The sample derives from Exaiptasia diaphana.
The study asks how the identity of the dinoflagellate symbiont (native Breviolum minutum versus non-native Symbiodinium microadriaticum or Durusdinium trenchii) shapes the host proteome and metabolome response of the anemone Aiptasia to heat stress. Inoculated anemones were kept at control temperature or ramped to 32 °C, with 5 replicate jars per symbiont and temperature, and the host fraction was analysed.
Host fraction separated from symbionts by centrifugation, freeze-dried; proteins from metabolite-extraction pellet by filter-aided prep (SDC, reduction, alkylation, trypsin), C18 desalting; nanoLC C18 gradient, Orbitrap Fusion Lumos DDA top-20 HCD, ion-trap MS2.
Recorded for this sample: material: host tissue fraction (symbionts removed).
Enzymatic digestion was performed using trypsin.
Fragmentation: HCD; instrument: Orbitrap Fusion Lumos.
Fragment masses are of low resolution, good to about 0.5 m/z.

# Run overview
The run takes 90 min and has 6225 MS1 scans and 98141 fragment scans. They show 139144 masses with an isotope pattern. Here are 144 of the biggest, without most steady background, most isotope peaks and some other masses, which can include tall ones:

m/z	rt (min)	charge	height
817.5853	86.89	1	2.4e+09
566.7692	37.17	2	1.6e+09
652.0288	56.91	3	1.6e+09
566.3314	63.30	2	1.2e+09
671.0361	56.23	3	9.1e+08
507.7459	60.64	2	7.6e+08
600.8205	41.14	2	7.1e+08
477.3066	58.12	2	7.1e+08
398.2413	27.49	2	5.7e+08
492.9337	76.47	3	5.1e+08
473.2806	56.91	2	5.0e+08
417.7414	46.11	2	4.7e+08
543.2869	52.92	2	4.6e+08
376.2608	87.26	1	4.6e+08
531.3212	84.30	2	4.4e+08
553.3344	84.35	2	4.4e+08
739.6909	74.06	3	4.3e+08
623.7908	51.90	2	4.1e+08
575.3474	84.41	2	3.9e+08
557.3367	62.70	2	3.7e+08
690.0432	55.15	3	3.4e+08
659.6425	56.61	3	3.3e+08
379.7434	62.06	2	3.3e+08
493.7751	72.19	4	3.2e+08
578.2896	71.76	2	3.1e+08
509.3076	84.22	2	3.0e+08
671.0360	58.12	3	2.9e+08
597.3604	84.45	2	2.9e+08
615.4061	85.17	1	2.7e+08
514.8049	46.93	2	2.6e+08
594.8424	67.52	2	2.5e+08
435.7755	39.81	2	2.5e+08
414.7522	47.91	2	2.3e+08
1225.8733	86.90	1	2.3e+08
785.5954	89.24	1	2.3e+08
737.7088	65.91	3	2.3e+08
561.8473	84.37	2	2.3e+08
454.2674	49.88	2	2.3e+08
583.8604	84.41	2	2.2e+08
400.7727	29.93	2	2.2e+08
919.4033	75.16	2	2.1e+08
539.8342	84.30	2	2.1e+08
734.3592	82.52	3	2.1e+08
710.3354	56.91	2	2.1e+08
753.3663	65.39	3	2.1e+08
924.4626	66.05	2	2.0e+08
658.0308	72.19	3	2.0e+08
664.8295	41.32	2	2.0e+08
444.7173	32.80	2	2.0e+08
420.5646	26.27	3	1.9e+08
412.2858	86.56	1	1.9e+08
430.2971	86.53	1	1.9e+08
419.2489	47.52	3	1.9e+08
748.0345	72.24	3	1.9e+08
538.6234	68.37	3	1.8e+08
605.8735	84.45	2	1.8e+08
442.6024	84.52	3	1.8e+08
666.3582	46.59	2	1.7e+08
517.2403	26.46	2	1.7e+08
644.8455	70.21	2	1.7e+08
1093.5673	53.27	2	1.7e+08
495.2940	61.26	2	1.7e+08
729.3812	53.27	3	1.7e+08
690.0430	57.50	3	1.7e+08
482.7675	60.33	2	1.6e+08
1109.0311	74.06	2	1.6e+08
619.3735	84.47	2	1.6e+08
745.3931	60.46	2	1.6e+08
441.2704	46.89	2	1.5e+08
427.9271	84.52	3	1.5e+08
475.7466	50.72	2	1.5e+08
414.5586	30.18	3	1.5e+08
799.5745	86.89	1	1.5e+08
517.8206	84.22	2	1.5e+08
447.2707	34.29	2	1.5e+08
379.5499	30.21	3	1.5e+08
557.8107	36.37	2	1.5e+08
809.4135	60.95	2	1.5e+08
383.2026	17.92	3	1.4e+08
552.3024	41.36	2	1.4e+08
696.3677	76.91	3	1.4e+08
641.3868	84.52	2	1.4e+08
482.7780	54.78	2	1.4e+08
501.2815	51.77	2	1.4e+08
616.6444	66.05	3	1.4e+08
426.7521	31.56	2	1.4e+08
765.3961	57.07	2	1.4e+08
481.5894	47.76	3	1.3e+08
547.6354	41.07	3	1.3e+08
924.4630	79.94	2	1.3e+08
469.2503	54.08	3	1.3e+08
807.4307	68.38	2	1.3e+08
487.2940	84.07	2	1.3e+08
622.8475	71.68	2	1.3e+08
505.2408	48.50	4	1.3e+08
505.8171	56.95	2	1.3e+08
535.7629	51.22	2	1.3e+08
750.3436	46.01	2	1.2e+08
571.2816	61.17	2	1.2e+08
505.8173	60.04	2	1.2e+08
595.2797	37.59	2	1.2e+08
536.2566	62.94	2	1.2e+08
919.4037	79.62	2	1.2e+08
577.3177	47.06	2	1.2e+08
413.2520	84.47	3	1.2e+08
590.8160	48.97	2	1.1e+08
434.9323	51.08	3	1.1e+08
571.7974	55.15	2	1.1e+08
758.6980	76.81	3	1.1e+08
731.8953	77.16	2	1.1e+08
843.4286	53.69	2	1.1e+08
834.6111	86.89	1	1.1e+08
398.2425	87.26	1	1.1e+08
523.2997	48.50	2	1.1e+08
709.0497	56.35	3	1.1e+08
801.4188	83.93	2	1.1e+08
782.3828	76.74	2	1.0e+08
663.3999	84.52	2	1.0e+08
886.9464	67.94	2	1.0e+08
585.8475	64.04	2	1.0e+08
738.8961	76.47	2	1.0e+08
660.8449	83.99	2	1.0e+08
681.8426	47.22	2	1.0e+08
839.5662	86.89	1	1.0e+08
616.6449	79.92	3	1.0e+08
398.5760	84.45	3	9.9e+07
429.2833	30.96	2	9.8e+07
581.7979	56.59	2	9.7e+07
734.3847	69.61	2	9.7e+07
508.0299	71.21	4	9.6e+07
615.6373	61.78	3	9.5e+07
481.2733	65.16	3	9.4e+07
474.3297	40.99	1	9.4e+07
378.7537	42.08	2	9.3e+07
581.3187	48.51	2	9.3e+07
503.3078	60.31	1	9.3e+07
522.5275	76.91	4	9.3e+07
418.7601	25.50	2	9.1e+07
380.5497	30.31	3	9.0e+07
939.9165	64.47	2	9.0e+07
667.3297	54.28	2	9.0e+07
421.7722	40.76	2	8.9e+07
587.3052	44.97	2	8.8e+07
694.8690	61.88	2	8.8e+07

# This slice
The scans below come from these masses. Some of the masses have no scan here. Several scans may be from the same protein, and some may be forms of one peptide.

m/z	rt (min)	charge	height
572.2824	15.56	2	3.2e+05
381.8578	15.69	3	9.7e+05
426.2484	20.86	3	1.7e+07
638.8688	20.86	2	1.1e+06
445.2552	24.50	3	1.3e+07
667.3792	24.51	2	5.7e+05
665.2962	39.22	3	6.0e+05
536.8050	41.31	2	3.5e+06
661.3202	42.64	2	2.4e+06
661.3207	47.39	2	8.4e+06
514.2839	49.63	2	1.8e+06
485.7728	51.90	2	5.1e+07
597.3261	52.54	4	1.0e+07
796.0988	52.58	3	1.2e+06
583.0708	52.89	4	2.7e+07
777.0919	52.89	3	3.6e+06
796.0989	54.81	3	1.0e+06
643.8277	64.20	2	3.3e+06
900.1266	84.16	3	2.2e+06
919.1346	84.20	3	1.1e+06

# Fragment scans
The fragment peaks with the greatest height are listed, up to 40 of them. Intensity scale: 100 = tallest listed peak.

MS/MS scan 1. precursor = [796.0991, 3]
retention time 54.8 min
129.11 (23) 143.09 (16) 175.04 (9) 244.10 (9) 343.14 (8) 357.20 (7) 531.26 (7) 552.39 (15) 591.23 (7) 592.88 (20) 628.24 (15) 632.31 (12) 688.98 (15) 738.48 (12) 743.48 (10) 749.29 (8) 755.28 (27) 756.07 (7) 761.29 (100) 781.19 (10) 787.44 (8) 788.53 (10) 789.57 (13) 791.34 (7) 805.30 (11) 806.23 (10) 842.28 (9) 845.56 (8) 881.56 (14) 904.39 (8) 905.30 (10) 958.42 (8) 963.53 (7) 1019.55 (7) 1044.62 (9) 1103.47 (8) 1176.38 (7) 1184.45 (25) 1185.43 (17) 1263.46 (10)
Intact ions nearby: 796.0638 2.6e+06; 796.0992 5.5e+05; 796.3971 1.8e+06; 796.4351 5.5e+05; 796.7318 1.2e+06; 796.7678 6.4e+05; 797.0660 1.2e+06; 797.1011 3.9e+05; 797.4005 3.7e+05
Ions assigned: y3 343.14, y10 1184.45, b9 1103.47, b9^2+ 552.39, y1-H2O 129.11, y10^2+ or b10-H2O^2+ 592.88, y10 isotope 1185.43
First choice: LKPH[+57.0215]LLTQDVPEDWDAKPVK 0.20; [+57.0215]-LKPHLLTQDVPEDWDAKPVK 0.10
Positional isomers that this scan does not fully resolve.

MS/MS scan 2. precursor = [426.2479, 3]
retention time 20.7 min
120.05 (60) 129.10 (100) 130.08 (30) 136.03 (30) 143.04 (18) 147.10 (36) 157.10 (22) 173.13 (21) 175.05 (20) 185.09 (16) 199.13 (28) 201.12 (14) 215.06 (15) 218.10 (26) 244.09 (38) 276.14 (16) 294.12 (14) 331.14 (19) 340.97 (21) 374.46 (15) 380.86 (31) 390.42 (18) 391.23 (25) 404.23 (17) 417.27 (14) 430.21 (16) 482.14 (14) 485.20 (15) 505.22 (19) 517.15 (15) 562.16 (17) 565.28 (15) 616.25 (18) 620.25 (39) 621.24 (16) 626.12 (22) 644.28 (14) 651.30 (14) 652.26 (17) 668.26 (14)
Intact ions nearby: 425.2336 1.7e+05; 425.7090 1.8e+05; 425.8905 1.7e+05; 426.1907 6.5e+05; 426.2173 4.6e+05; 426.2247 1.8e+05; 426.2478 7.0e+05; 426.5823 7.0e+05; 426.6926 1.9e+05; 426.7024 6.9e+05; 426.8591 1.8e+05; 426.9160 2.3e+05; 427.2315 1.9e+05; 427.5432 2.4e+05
Ions assigned: y1 147.10, y2 218.10, y3 331.14, y4 430.21, y6 644.28, y10^2+ 565.28, b2 276.14, b3 391.23, b4 505.22, y1-H2O 129.10, y2-NH3 201.12, F immonium 120.05
First choice: FKDNKDVVIAK 0.99

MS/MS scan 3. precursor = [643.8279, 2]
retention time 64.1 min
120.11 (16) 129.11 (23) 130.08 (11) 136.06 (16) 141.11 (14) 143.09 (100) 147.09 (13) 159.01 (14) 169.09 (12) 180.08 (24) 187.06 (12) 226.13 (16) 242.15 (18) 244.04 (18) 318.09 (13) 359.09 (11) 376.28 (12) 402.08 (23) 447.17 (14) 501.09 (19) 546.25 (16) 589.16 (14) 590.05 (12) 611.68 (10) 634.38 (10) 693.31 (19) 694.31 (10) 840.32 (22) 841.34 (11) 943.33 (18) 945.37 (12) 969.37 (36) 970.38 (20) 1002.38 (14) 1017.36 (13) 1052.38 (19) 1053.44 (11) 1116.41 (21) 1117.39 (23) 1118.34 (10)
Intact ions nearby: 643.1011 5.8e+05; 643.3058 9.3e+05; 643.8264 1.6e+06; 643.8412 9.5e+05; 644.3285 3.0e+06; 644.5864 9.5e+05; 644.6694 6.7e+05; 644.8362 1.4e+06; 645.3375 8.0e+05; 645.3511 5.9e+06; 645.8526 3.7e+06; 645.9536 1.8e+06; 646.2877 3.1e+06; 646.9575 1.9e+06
Ions assigned: y1 147.09, y3 376.28, y5 546.25, y6 693.31, y7 840.32, y8 969.37, y9 1116.41, b2 318.09, b3 447.17, y1-H2O 129.11, y3-NH3 359.09, a1 143.09, F immonium 120.11, y6 isotope 694.31, y7 isotope 841.34, y8 isotope 970.38
First choice: [+57.0215]-IM[+15.9949]EFFGIQTK 0.85

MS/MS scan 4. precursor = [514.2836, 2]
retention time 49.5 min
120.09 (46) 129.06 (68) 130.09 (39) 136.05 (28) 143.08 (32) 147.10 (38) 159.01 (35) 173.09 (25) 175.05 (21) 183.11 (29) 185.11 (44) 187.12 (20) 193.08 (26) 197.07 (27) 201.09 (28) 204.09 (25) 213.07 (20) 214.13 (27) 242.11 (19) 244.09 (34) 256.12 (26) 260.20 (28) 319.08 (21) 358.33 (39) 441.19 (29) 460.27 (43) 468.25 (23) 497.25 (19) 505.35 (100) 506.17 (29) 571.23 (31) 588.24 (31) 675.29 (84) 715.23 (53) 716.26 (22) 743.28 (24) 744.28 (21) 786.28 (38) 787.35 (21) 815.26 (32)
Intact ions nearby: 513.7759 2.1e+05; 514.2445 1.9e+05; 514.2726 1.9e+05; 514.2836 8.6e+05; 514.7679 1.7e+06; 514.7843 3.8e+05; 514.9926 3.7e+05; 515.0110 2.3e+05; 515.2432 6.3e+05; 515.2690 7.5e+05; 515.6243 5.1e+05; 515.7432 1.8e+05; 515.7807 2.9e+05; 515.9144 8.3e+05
Ions assigned: y1 147.10, y2 319.08, y5 715.23, y5^2+ 358.33, y6 786.28, b2 242.11, y1-H2O 129.06, a2 214.13, prec-H2O^2+ 505.35, W immonium 159.01, y5 isotope 716.26, y6 isotope 787.35
First choice: QLAPIWD[+57.0215]K 0.75

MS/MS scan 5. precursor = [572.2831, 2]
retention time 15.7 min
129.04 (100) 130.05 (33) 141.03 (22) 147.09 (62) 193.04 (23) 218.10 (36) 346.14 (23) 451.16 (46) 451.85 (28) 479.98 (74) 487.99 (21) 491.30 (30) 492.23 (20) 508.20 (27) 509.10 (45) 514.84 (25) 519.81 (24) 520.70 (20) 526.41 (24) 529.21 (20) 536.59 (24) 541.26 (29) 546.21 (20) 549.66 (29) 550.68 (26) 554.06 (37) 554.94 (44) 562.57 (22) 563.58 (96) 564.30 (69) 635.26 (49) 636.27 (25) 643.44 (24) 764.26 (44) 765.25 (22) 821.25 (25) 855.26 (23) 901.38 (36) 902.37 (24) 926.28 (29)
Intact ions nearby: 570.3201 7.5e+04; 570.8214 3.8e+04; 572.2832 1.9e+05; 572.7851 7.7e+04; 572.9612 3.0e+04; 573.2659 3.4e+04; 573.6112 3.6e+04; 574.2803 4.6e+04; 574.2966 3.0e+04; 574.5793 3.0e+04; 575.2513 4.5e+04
Ions assigned: y1 147.09, y2 218.10, y4 346.14, y6 564.30, y7 635.26, y8 764.26, y9^2+ 479.98, y10^2+ 536.59, b4 509.10, b8 855.26, b9 926.28, y1-H2O 129.04, y6-H2O 546.21, prec-H2O^2+ 563.58, y7 isotope 636.27, y8 isotope 765.25
First choice: ANH[+57.0215]EAFAGAAK 0.45; [+57.0215]-ANHEAFAGAAK 0.20; ANHE[+57.0215]AFAGAAK 0.05
Positional isomers that this scan does not fully resolve.

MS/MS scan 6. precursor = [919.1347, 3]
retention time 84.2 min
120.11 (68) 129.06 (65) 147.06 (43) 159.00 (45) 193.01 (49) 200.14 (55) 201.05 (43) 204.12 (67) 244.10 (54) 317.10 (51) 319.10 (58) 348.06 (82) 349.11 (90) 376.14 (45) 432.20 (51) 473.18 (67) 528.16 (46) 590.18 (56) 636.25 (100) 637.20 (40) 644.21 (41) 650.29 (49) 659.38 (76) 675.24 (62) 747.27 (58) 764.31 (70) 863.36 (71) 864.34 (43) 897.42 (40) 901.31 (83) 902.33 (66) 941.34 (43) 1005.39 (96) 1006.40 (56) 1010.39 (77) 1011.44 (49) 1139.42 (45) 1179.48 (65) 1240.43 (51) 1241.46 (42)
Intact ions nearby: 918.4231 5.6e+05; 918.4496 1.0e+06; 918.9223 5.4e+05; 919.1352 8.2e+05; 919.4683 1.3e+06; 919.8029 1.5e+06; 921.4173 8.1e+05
Ions assigned: y1 147.06, y2 204.12, y3 319.10, y4 432.20, y6 636.25, y7 764.31, y8 863.36, y9 1010.39, y10 1139.42, y11 1240.43, b2 349.11, b5 675.24, b7 901.31, b11^2+ 659.38, y1-H2O 129.06, a1 193.01, F immonium 120.11, y6 isotope 637.20, y8 isotope 864.34, y9 isotope 1011.44, y11 isotope 1241.46
First choice: [+57.0215]-YKPTQPEISSEVVTEFVQGFLDGK 0.55; YK[+57.0215]PTQPEISSEVVTEFVQGFLDGK 0.10
Positional isomers that this scan does not fully resolve.

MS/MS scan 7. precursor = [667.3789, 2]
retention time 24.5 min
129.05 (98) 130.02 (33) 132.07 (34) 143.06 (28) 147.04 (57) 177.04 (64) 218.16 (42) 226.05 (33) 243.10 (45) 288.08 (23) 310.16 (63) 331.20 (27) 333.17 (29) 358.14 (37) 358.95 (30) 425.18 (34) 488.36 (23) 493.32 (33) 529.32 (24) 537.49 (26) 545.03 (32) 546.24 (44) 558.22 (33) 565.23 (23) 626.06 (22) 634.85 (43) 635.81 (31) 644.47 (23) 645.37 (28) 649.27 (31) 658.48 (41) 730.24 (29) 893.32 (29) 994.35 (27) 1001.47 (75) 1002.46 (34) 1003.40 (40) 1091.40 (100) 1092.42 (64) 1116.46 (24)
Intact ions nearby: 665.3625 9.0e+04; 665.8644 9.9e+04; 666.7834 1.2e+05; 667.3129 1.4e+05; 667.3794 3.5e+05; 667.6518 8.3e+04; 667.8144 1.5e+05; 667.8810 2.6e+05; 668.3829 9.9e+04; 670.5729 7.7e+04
Against scan 2, this peptide measures about 57.02 Da heavier. Recurring here: scan 2's y1, y2, y3, y6 and y10^2+. Moved by the same mass: that scan's b2 to 333.17.
Ions assigned: y1 147.04, y2 218.16, y3 331.20, y5 529.32, y6 644.47, y9 1001.47, y10^2+ 565.23, b2 333.17, b8 1003.40, b9 1116.46, y1-H2O 129.05, a1 177.04, prec-H2O^2+ 658.48, y9 isotope 1002.46
First choice: [+57.0215]-FKDNKDVVIAK 0.80

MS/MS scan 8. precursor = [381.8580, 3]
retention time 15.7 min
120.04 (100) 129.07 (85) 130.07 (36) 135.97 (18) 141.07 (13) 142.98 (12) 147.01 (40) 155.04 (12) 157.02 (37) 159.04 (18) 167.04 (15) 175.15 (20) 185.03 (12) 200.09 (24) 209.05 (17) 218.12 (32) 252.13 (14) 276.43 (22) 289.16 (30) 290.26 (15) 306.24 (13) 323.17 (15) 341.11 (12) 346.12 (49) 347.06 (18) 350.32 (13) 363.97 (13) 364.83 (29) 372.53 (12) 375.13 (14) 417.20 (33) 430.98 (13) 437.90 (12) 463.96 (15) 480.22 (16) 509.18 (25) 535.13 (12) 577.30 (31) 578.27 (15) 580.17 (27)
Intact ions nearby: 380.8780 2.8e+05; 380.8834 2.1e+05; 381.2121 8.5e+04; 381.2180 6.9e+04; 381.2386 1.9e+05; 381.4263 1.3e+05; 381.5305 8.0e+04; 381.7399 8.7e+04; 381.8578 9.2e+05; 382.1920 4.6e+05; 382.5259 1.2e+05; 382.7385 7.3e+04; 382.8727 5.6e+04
Ions assigned: y1 147.01, y2 218.12, y3 289.16, y4 346.12, y5 417.20, y5^2+ 209.05, y9^2+ 480.22, b3 323.17, b4 509.18, b5 580.17, b9^2+ 463.96, y1-H2O 129.07, F immonium 120.04
First choice: ANHE[+57.0215]AFAGAAK 0.55; ANH[+57.0215]EAFAGAAK 0.15
Positional isomers that this scan does not fully resolve.

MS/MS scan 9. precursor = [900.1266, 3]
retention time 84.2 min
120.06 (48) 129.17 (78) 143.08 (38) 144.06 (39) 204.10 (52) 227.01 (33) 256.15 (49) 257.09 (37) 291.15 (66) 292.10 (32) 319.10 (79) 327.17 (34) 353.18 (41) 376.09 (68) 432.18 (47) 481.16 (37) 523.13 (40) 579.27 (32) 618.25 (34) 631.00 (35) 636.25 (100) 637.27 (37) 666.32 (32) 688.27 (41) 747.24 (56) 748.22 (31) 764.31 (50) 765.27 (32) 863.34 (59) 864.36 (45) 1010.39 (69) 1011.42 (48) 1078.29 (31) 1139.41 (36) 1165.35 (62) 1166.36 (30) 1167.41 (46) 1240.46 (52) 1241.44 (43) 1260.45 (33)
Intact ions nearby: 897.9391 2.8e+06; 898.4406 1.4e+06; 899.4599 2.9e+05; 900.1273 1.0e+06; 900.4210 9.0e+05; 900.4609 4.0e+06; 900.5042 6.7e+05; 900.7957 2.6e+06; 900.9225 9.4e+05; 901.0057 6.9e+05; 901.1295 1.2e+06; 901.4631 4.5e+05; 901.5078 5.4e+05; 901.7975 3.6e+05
Ions assigned: y2 204.10, y3 319.10, y4 432.18, y5 579.27, y6 636.25, y7 764.31, y8 863.34, y9 1010.39, y10 1139.41, y11 1240.46, b5 618.25, b11 1260.45, b11^2+ 631.00, F immonium 120.06, y6 isotope 637.27, y7 isotope 765.27, y9 isotope 1011.42, y11 isotope 1241.44
First choice: YKPTQPEISSEVVTEFVQGFLDGK 0.99

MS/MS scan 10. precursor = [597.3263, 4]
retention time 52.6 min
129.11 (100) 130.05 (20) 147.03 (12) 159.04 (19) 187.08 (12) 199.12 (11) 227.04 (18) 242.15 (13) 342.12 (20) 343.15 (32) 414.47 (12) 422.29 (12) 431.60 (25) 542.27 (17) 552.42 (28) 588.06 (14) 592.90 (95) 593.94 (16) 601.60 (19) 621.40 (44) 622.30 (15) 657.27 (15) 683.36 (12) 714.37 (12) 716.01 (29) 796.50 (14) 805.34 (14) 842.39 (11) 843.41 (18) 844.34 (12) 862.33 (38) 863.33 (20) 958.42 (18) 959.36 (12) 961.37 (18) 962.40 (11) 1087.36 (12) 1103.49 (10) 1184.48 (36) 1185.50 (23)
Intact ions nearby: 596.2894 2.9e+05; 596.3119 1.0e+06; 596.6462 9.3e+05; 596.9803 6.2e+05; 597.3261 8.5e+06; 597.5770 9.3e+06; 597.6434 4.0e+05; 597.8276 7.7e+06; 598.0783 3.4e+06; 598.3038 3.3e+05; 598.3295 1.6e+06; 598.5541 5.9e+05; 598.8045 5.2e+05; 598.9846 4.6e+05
Ions assigned: -
First choice: none found

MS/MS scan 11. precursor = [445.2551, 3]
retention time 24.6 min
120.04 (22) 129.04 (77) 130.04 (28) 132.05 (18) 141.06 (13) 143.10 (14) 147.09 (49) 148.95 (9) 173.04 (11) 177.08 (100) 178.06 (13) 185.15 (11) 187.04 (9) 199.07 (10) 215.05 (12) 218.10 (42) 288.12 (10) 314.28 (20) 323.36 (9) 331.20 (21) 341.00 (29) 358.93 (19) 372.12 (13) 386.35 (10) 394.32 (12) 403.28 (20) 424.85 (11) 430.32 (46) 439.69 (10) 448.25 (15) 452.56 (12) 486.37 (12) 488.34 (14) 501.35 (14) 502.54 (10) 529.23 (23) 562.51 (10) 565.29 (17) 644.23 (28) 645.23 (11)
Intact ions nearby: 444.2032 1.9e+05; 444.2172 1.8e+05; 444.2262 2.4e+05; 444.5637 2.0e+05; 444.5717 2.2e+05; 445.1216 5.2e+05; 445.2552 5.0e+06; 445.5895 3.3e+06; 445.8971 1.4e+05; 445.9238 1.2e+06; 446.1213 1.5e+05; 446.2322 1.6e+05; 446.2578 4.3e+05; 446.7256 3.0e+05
Compared with scan 2, the neutral mass is about 57.02 Da heavier. The peaks in common include scan 2's y1, y2, y3, y4 and y10^2+. Moved by the same mass: that scan's b3 to 448.25.
Ions assigned: y1 147.09, y2 218.10, y3 331.20, y4 430.32, y9^2+ 501.35, y10^2+ 565.29, b3 448.25, b6^2+ 403.28, y1-H2O 129.04, b6-H2O^2+ 394.32, a1 177.08, F immonium 120.04
First choice: [+57.0215]-FKDNKDVVIAK 0.85

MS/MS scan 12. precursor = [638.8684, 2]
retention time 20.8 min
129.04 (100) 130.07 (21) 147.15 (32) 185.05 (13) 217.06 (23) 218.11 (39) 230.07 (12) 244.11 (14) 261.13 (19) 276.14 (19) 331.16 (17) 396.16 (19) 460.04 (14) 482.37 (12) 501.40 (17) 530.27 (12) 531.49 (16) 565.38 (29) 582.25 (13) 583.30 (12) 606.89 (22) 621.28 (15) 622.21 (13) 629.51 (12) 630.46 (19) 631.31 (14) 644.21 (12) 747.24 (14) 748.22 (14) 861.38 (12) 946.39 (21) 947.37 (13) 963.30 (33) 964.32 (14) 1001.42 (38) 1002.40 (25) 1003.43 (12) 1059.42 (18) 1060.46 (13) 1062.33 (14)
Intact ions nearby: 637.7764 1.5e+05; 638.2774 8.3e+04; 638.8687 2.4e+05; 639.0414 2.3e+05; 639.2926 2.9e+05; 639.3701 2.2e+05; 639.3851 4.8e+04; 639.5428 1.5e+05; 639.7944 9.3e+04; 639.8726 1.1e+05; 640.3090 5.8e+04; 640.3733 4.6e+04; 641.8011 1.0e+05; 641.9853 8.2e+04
The same neutral mass as scan 2, in a different charge state and at about the same time. Recurring here: that scan's b2, y1, y2, y3, y6 and y10^2+.
Ions assigned: y1 147.15, y2 218.11, y3 331.16, y6 644.21, y9 1001.42, y9^2+ 501.40, y10^2+ 565.38, b2 276.14, b6 748.22, b8 946.39, b9 1059.42, b9^2+ 530.27, y1-H2O 129.04, b8 isotope 947.37, y9 isotope 1002.40, b9 isotope 1060.46
First choice: FKDNKDVVIAK 0.99

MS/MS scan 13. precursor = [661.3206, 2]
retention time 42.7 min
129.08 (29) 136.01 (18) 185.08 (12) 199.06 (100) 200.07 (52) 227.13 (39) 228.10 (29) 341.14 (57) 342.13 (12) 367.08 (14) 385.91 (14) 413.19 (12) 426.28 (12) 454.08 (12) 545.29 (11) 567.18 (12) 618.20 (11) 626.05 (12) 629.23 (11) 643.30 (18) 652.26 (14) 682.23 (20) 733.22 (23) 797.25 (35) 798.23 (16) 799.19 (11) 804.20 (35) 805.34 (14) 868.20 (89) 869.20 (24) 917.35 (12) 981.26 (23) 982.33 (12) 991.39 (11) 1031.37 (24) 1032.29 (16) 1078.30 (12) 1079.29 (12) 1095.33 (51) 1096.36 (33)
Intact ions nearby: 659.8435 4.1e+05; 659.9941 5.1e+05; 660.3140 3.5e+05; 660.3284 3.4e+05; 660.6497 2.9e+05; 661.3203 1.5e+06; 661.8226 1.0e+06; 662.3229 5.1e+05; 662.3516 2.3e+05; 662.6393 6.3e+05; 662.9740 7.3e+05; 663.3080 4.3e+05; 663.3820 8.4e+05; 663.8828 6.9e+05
Ions assigned: y4 567.18, y5 682.23, y6 797.25, y7 868.20, y8 981.26, y9 1095.33, b2 227.13, b3 341.14, y1-H2O 129.08, y9-NH3 1078.30, a2 199.06, a4 426.28, prec-H2O^2+ 652.26, y6 isotope 798.23, y7 isotope 869.20, y8 isotope 982.33, y9 isotope 1096.36
First choice: LINLADDD[+57.0215]M[+15.9949]TK 0.60; LINLADD[+57.0215]DM[+15.9949]TK 0.10
Positional isomers that this scan does not fully resolve.

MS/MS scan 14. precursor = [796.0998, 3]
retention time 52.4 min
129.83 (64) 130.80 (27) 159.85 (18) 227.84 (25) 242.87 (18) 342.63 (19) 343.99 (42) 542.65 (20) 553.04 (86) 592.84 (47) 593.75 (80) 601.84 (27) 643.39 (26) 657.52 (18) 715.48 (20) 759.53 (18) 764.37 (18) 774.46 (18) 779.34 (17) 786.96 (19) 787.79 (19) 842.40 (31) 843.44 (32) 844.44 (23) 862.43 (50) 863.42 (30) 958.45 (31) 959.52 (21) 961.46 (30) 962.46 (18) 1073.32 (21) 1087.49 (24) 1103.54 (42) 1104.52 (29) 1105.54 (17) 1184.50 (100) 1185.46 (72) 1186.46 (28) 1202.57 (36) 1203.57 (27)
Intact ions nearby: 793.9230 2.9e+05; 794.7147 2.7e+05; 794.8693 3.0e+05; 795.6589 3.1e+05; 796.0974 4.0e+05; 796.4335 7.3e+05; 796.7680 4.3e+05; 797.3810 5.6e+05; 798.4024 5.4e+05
Ions assigned: y6 657.52, y7 843.44, y8 958.45, y9 1087.49, y10 1184.50, y10^2+ 592.84, y18^2+ 1073.32, b6 759.53, b9 1103.54, b10 1202.57, b10^2+ 601.84, b7-H2O 842.40, y13^2+ or b13-NH3^2+ 764.37, y8 isotope 959.52, b9 isotope 1104.52, y10 isotope 1185.46, b10 isotope 1203.57
First choice: LKPH[+57.0215]LLTQDVPEDWDAKPVK 0.60

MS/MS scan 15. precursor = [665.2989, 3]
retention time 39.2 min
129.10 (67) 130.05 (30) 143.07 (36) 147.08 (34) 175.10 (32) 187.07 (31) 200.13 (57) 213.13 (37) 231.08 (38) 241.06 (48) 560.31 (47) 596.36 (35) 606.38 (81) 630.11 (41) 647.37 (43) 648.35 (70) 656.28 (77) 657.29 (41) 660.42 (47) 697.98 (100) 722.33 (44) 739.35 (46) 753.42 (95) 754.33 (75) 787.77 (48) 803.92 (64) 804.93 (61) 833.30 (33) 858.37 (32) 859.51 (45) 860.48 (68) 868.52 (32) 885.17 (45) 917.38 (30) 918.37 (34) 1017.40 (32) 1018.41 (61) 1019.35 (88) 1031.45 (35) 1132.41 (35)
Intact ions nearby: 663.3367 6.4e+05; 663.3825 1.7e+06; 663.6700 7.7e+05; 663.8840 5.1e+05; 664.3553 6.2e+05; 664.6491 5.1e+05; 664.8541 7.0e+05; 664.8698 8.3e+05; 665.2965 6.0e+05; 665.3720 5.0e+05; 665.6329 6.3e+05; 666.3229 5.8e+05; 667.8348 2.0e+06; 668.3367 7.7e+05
Ions assigned: y9 1018.41, y10^2+ 560.31, y12^2+ 660.42, y14^2+ 753.42, y15^2+ 803.92, y16^2+ 868.52, a2 231.08
First choice: EEETGEEATEDAAKKDEL 0.90

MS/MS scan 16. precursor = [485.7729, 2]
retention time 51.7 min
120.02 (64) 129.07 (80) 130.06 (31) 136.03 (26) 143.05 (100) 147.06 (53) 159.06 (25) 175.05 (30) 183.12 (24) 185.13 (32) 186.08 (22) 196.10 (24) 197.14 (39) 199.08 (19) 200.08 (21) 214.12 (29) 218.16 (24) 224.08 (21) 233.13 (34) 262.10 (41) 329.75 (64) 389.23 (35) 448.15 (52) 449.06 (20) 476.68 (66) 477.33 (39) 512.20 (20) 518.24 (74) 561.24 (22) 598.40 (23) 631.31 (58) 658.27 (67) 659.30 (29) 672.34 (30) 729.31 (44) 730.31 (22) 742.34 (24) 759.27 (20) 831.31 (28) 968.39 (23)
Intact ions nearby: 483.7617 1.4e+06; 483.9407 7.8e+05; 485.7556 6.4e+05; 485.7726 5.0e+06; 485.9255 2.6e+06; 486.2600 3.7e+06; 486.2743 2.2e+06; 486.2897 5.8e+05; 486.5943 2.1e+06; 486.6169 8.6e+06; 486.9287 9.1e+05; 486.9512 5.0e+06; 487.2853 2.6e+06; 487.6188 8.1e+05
Ions assigned: y1 147.06, y2 262.10, y3 448.15, y4 561.24, y5 658.27, y5^2+ 329.75, y6 729.31, y1-H2O 129.07, b2-H2O 224.08, a2 214.12, prec-H2O^2+ 476.68, W immonium 159.06, y3 isotope 449.06, y5 isotope 659.30, y6 isotope 730.31
First choice: QLAPIWDK 0.99

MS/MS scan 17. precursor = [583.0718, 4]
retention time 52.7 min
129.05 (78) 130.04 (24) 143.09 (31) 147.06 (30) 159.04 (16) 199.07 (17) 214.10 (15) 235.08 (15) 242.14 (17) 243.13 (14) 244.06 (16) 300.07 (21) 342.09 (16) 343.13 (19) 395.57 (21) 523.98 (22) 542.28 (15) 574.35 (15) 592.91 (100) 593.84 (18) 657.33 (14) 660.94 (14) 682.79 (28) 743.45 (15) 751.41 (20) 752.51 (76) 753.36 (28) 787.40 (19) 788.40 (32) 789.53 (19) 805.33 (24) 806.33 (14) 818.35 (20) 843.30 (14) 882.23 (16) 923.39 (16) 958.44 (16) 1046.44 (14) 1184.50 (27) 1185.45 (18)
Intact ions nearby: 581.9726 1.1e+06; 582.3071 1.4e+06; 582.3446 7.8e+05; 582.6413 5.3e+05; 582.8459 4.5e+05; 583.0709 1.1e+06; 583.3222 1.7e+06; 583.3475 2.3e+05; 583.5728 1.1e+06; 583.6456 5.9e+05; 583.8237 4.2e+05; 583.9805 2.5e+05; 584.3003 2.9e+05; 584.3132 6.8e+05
Ions assigned: y1 147.06, y3 343.13, y5 542.28, y6 657.33, y7 843.30, y8 958.44, y10 1184.50, y10^2+ 592.91, y10^3+ 395.57, b2 242.14, b9 1046.44, b9^2+ 523.98, y1-H2O 129.05, y14-H2O^2+ 805.33, a2 214.10, W immonium 159.04, y10 isotope 1185.45
First choice: LKPHLLTQDVPEDWDAKPVK 0.99

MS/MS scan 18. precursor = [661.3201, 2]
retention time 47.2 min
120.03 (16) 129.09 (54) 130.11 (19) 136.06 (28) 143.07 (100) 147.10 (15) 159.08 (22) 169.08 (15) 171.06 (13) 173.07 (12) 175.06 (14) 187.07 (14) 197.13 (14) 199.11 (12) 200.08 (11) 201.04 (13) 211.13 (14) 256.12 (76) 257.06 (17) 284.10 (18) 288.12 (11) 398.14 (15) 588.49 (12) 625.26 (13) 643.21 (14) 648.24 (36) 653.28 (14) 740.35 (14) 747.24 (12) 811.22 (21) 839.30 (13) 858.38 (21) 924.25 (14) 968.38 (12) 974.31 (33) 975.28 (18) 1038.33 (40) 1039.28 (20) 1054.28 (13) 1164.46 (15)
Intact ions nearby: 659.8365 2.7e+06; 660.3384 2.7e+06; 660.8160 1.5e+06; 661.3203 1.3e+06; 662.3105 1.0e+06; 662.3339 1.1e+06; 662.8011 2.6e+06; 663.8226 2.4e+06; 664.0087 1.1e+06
Ions assigned: y1 147.10, y5 625.26, y7 811.22, y8 924.25, y9 1038.33, b1 171.06, b2 284.10, b3 398.14, y1-H2O 129.09, a1 143.07, a2 256.12, y9 isotope 1039.28
First choice: [+57.0215]-LINLADDDM[+15.9949]TK 0.80

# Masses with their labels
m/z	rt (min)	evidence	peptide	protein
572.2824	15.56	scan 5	ANH[+57.0215]EAFAGAAK (only a guess)	Protein disulfide-isomerase (A0A913X8F3), if the peptide is right
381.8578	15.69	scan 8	ANHE[+57.0215]AFAGAAK (uncertain)	Protein disulfide-isomerase (A0A913X8F3), if the peptide is right
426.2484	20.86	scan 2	FKDNKDVVIAK	Protein disulfide-isomerase (A0A913X8F3)
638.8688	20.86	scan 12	FKDNKDVVIAK	Protein disulfide-isomerase (A0A913X8F3)
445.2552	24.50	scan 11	[+57.0215]-FKDNKDVVIAK	Protein disulfide-isomerase (A0A913X8F3)
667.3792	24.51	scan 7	[+57.0215]-FKDNKDVVIAK (uncertain)	Protein disulfide-isomerase (A0A913X8F3), if the peptide is right
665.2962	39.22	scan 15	EEETGEEATEDAAKKDEL	Protein disulfide-isomerase (A0A913X8F3)
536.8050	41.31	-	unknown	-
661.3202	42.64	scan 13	LINLADDD[+57.0215]M[+15.9949]TK (uncertain)	Protein disulfide-isomerase (A0A913X8F3), if the peptide is right
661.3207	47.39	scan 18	[+57.0215]-LINLADDDM[+15.9949]TK (uncertain)	Protein disulfide-isomerase (A0A913X8F3), if the peptide is right
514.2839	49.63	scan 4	QLAPIWD[+57.0215]K (uncertain)	Protein disulfide-isomerase (A0A913X8F3), if the peptide is right
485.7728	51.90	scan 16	QLAPIWDK	Protein disulfide-isomerase (A0A913X8F3)
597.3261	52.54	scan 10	unknown	-
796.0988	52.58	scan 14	LKPH[+57.0215]LLTQDVPEDWDAKPVK (uncertain)	Protein disulfide-isomerase (A0A913X8F3), if the peptide is right
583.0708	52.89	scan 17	LKPHLLTQDVPEDWDAKPVK	Protein disulfide-isomerase (A0A913X8F3)
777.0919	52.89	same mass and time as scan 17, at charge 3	LKPHLLTQDVPEDWDAKPVK	Protein disulfide-isomerase (A0A913X8F3)
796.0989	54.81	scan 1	LKPH[+57.0215]LLTQDVPEDWDAKPVK (only a guess)	Protein disulfide-isomerase (A0A913X8F3), if the peptide is right
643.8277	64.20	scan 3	[+57.0215]-IM[+15.9949]EFFGIQTK	Protein disulfide-isomerase (A0A913X8F3)
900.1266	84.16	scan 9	YKPTQPEISSEVVTEFVQGFLDGK	Protein disulfide-isomerase (A0A913X8F3)
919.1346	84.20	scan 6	[+57.0215]-YKPTQPEISSEVVTEFVQGFLDGK (uncertain)	Protein disulfide-isomerase (A0A913X8F3), if the peptide is right

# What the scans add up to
- Scans 2, 3, 9, 11, 12, 15, 16 and 17: 6 peptides of Protein disulfide-isomerase (A0A913X8F3). These scans cover residues 297-306, 324-367, 399-406, 411-421 and 503-520 of its 520 residues. Scans 1, 4, 5, 6, 7, 8, 13, 14 and 18 may belong here too.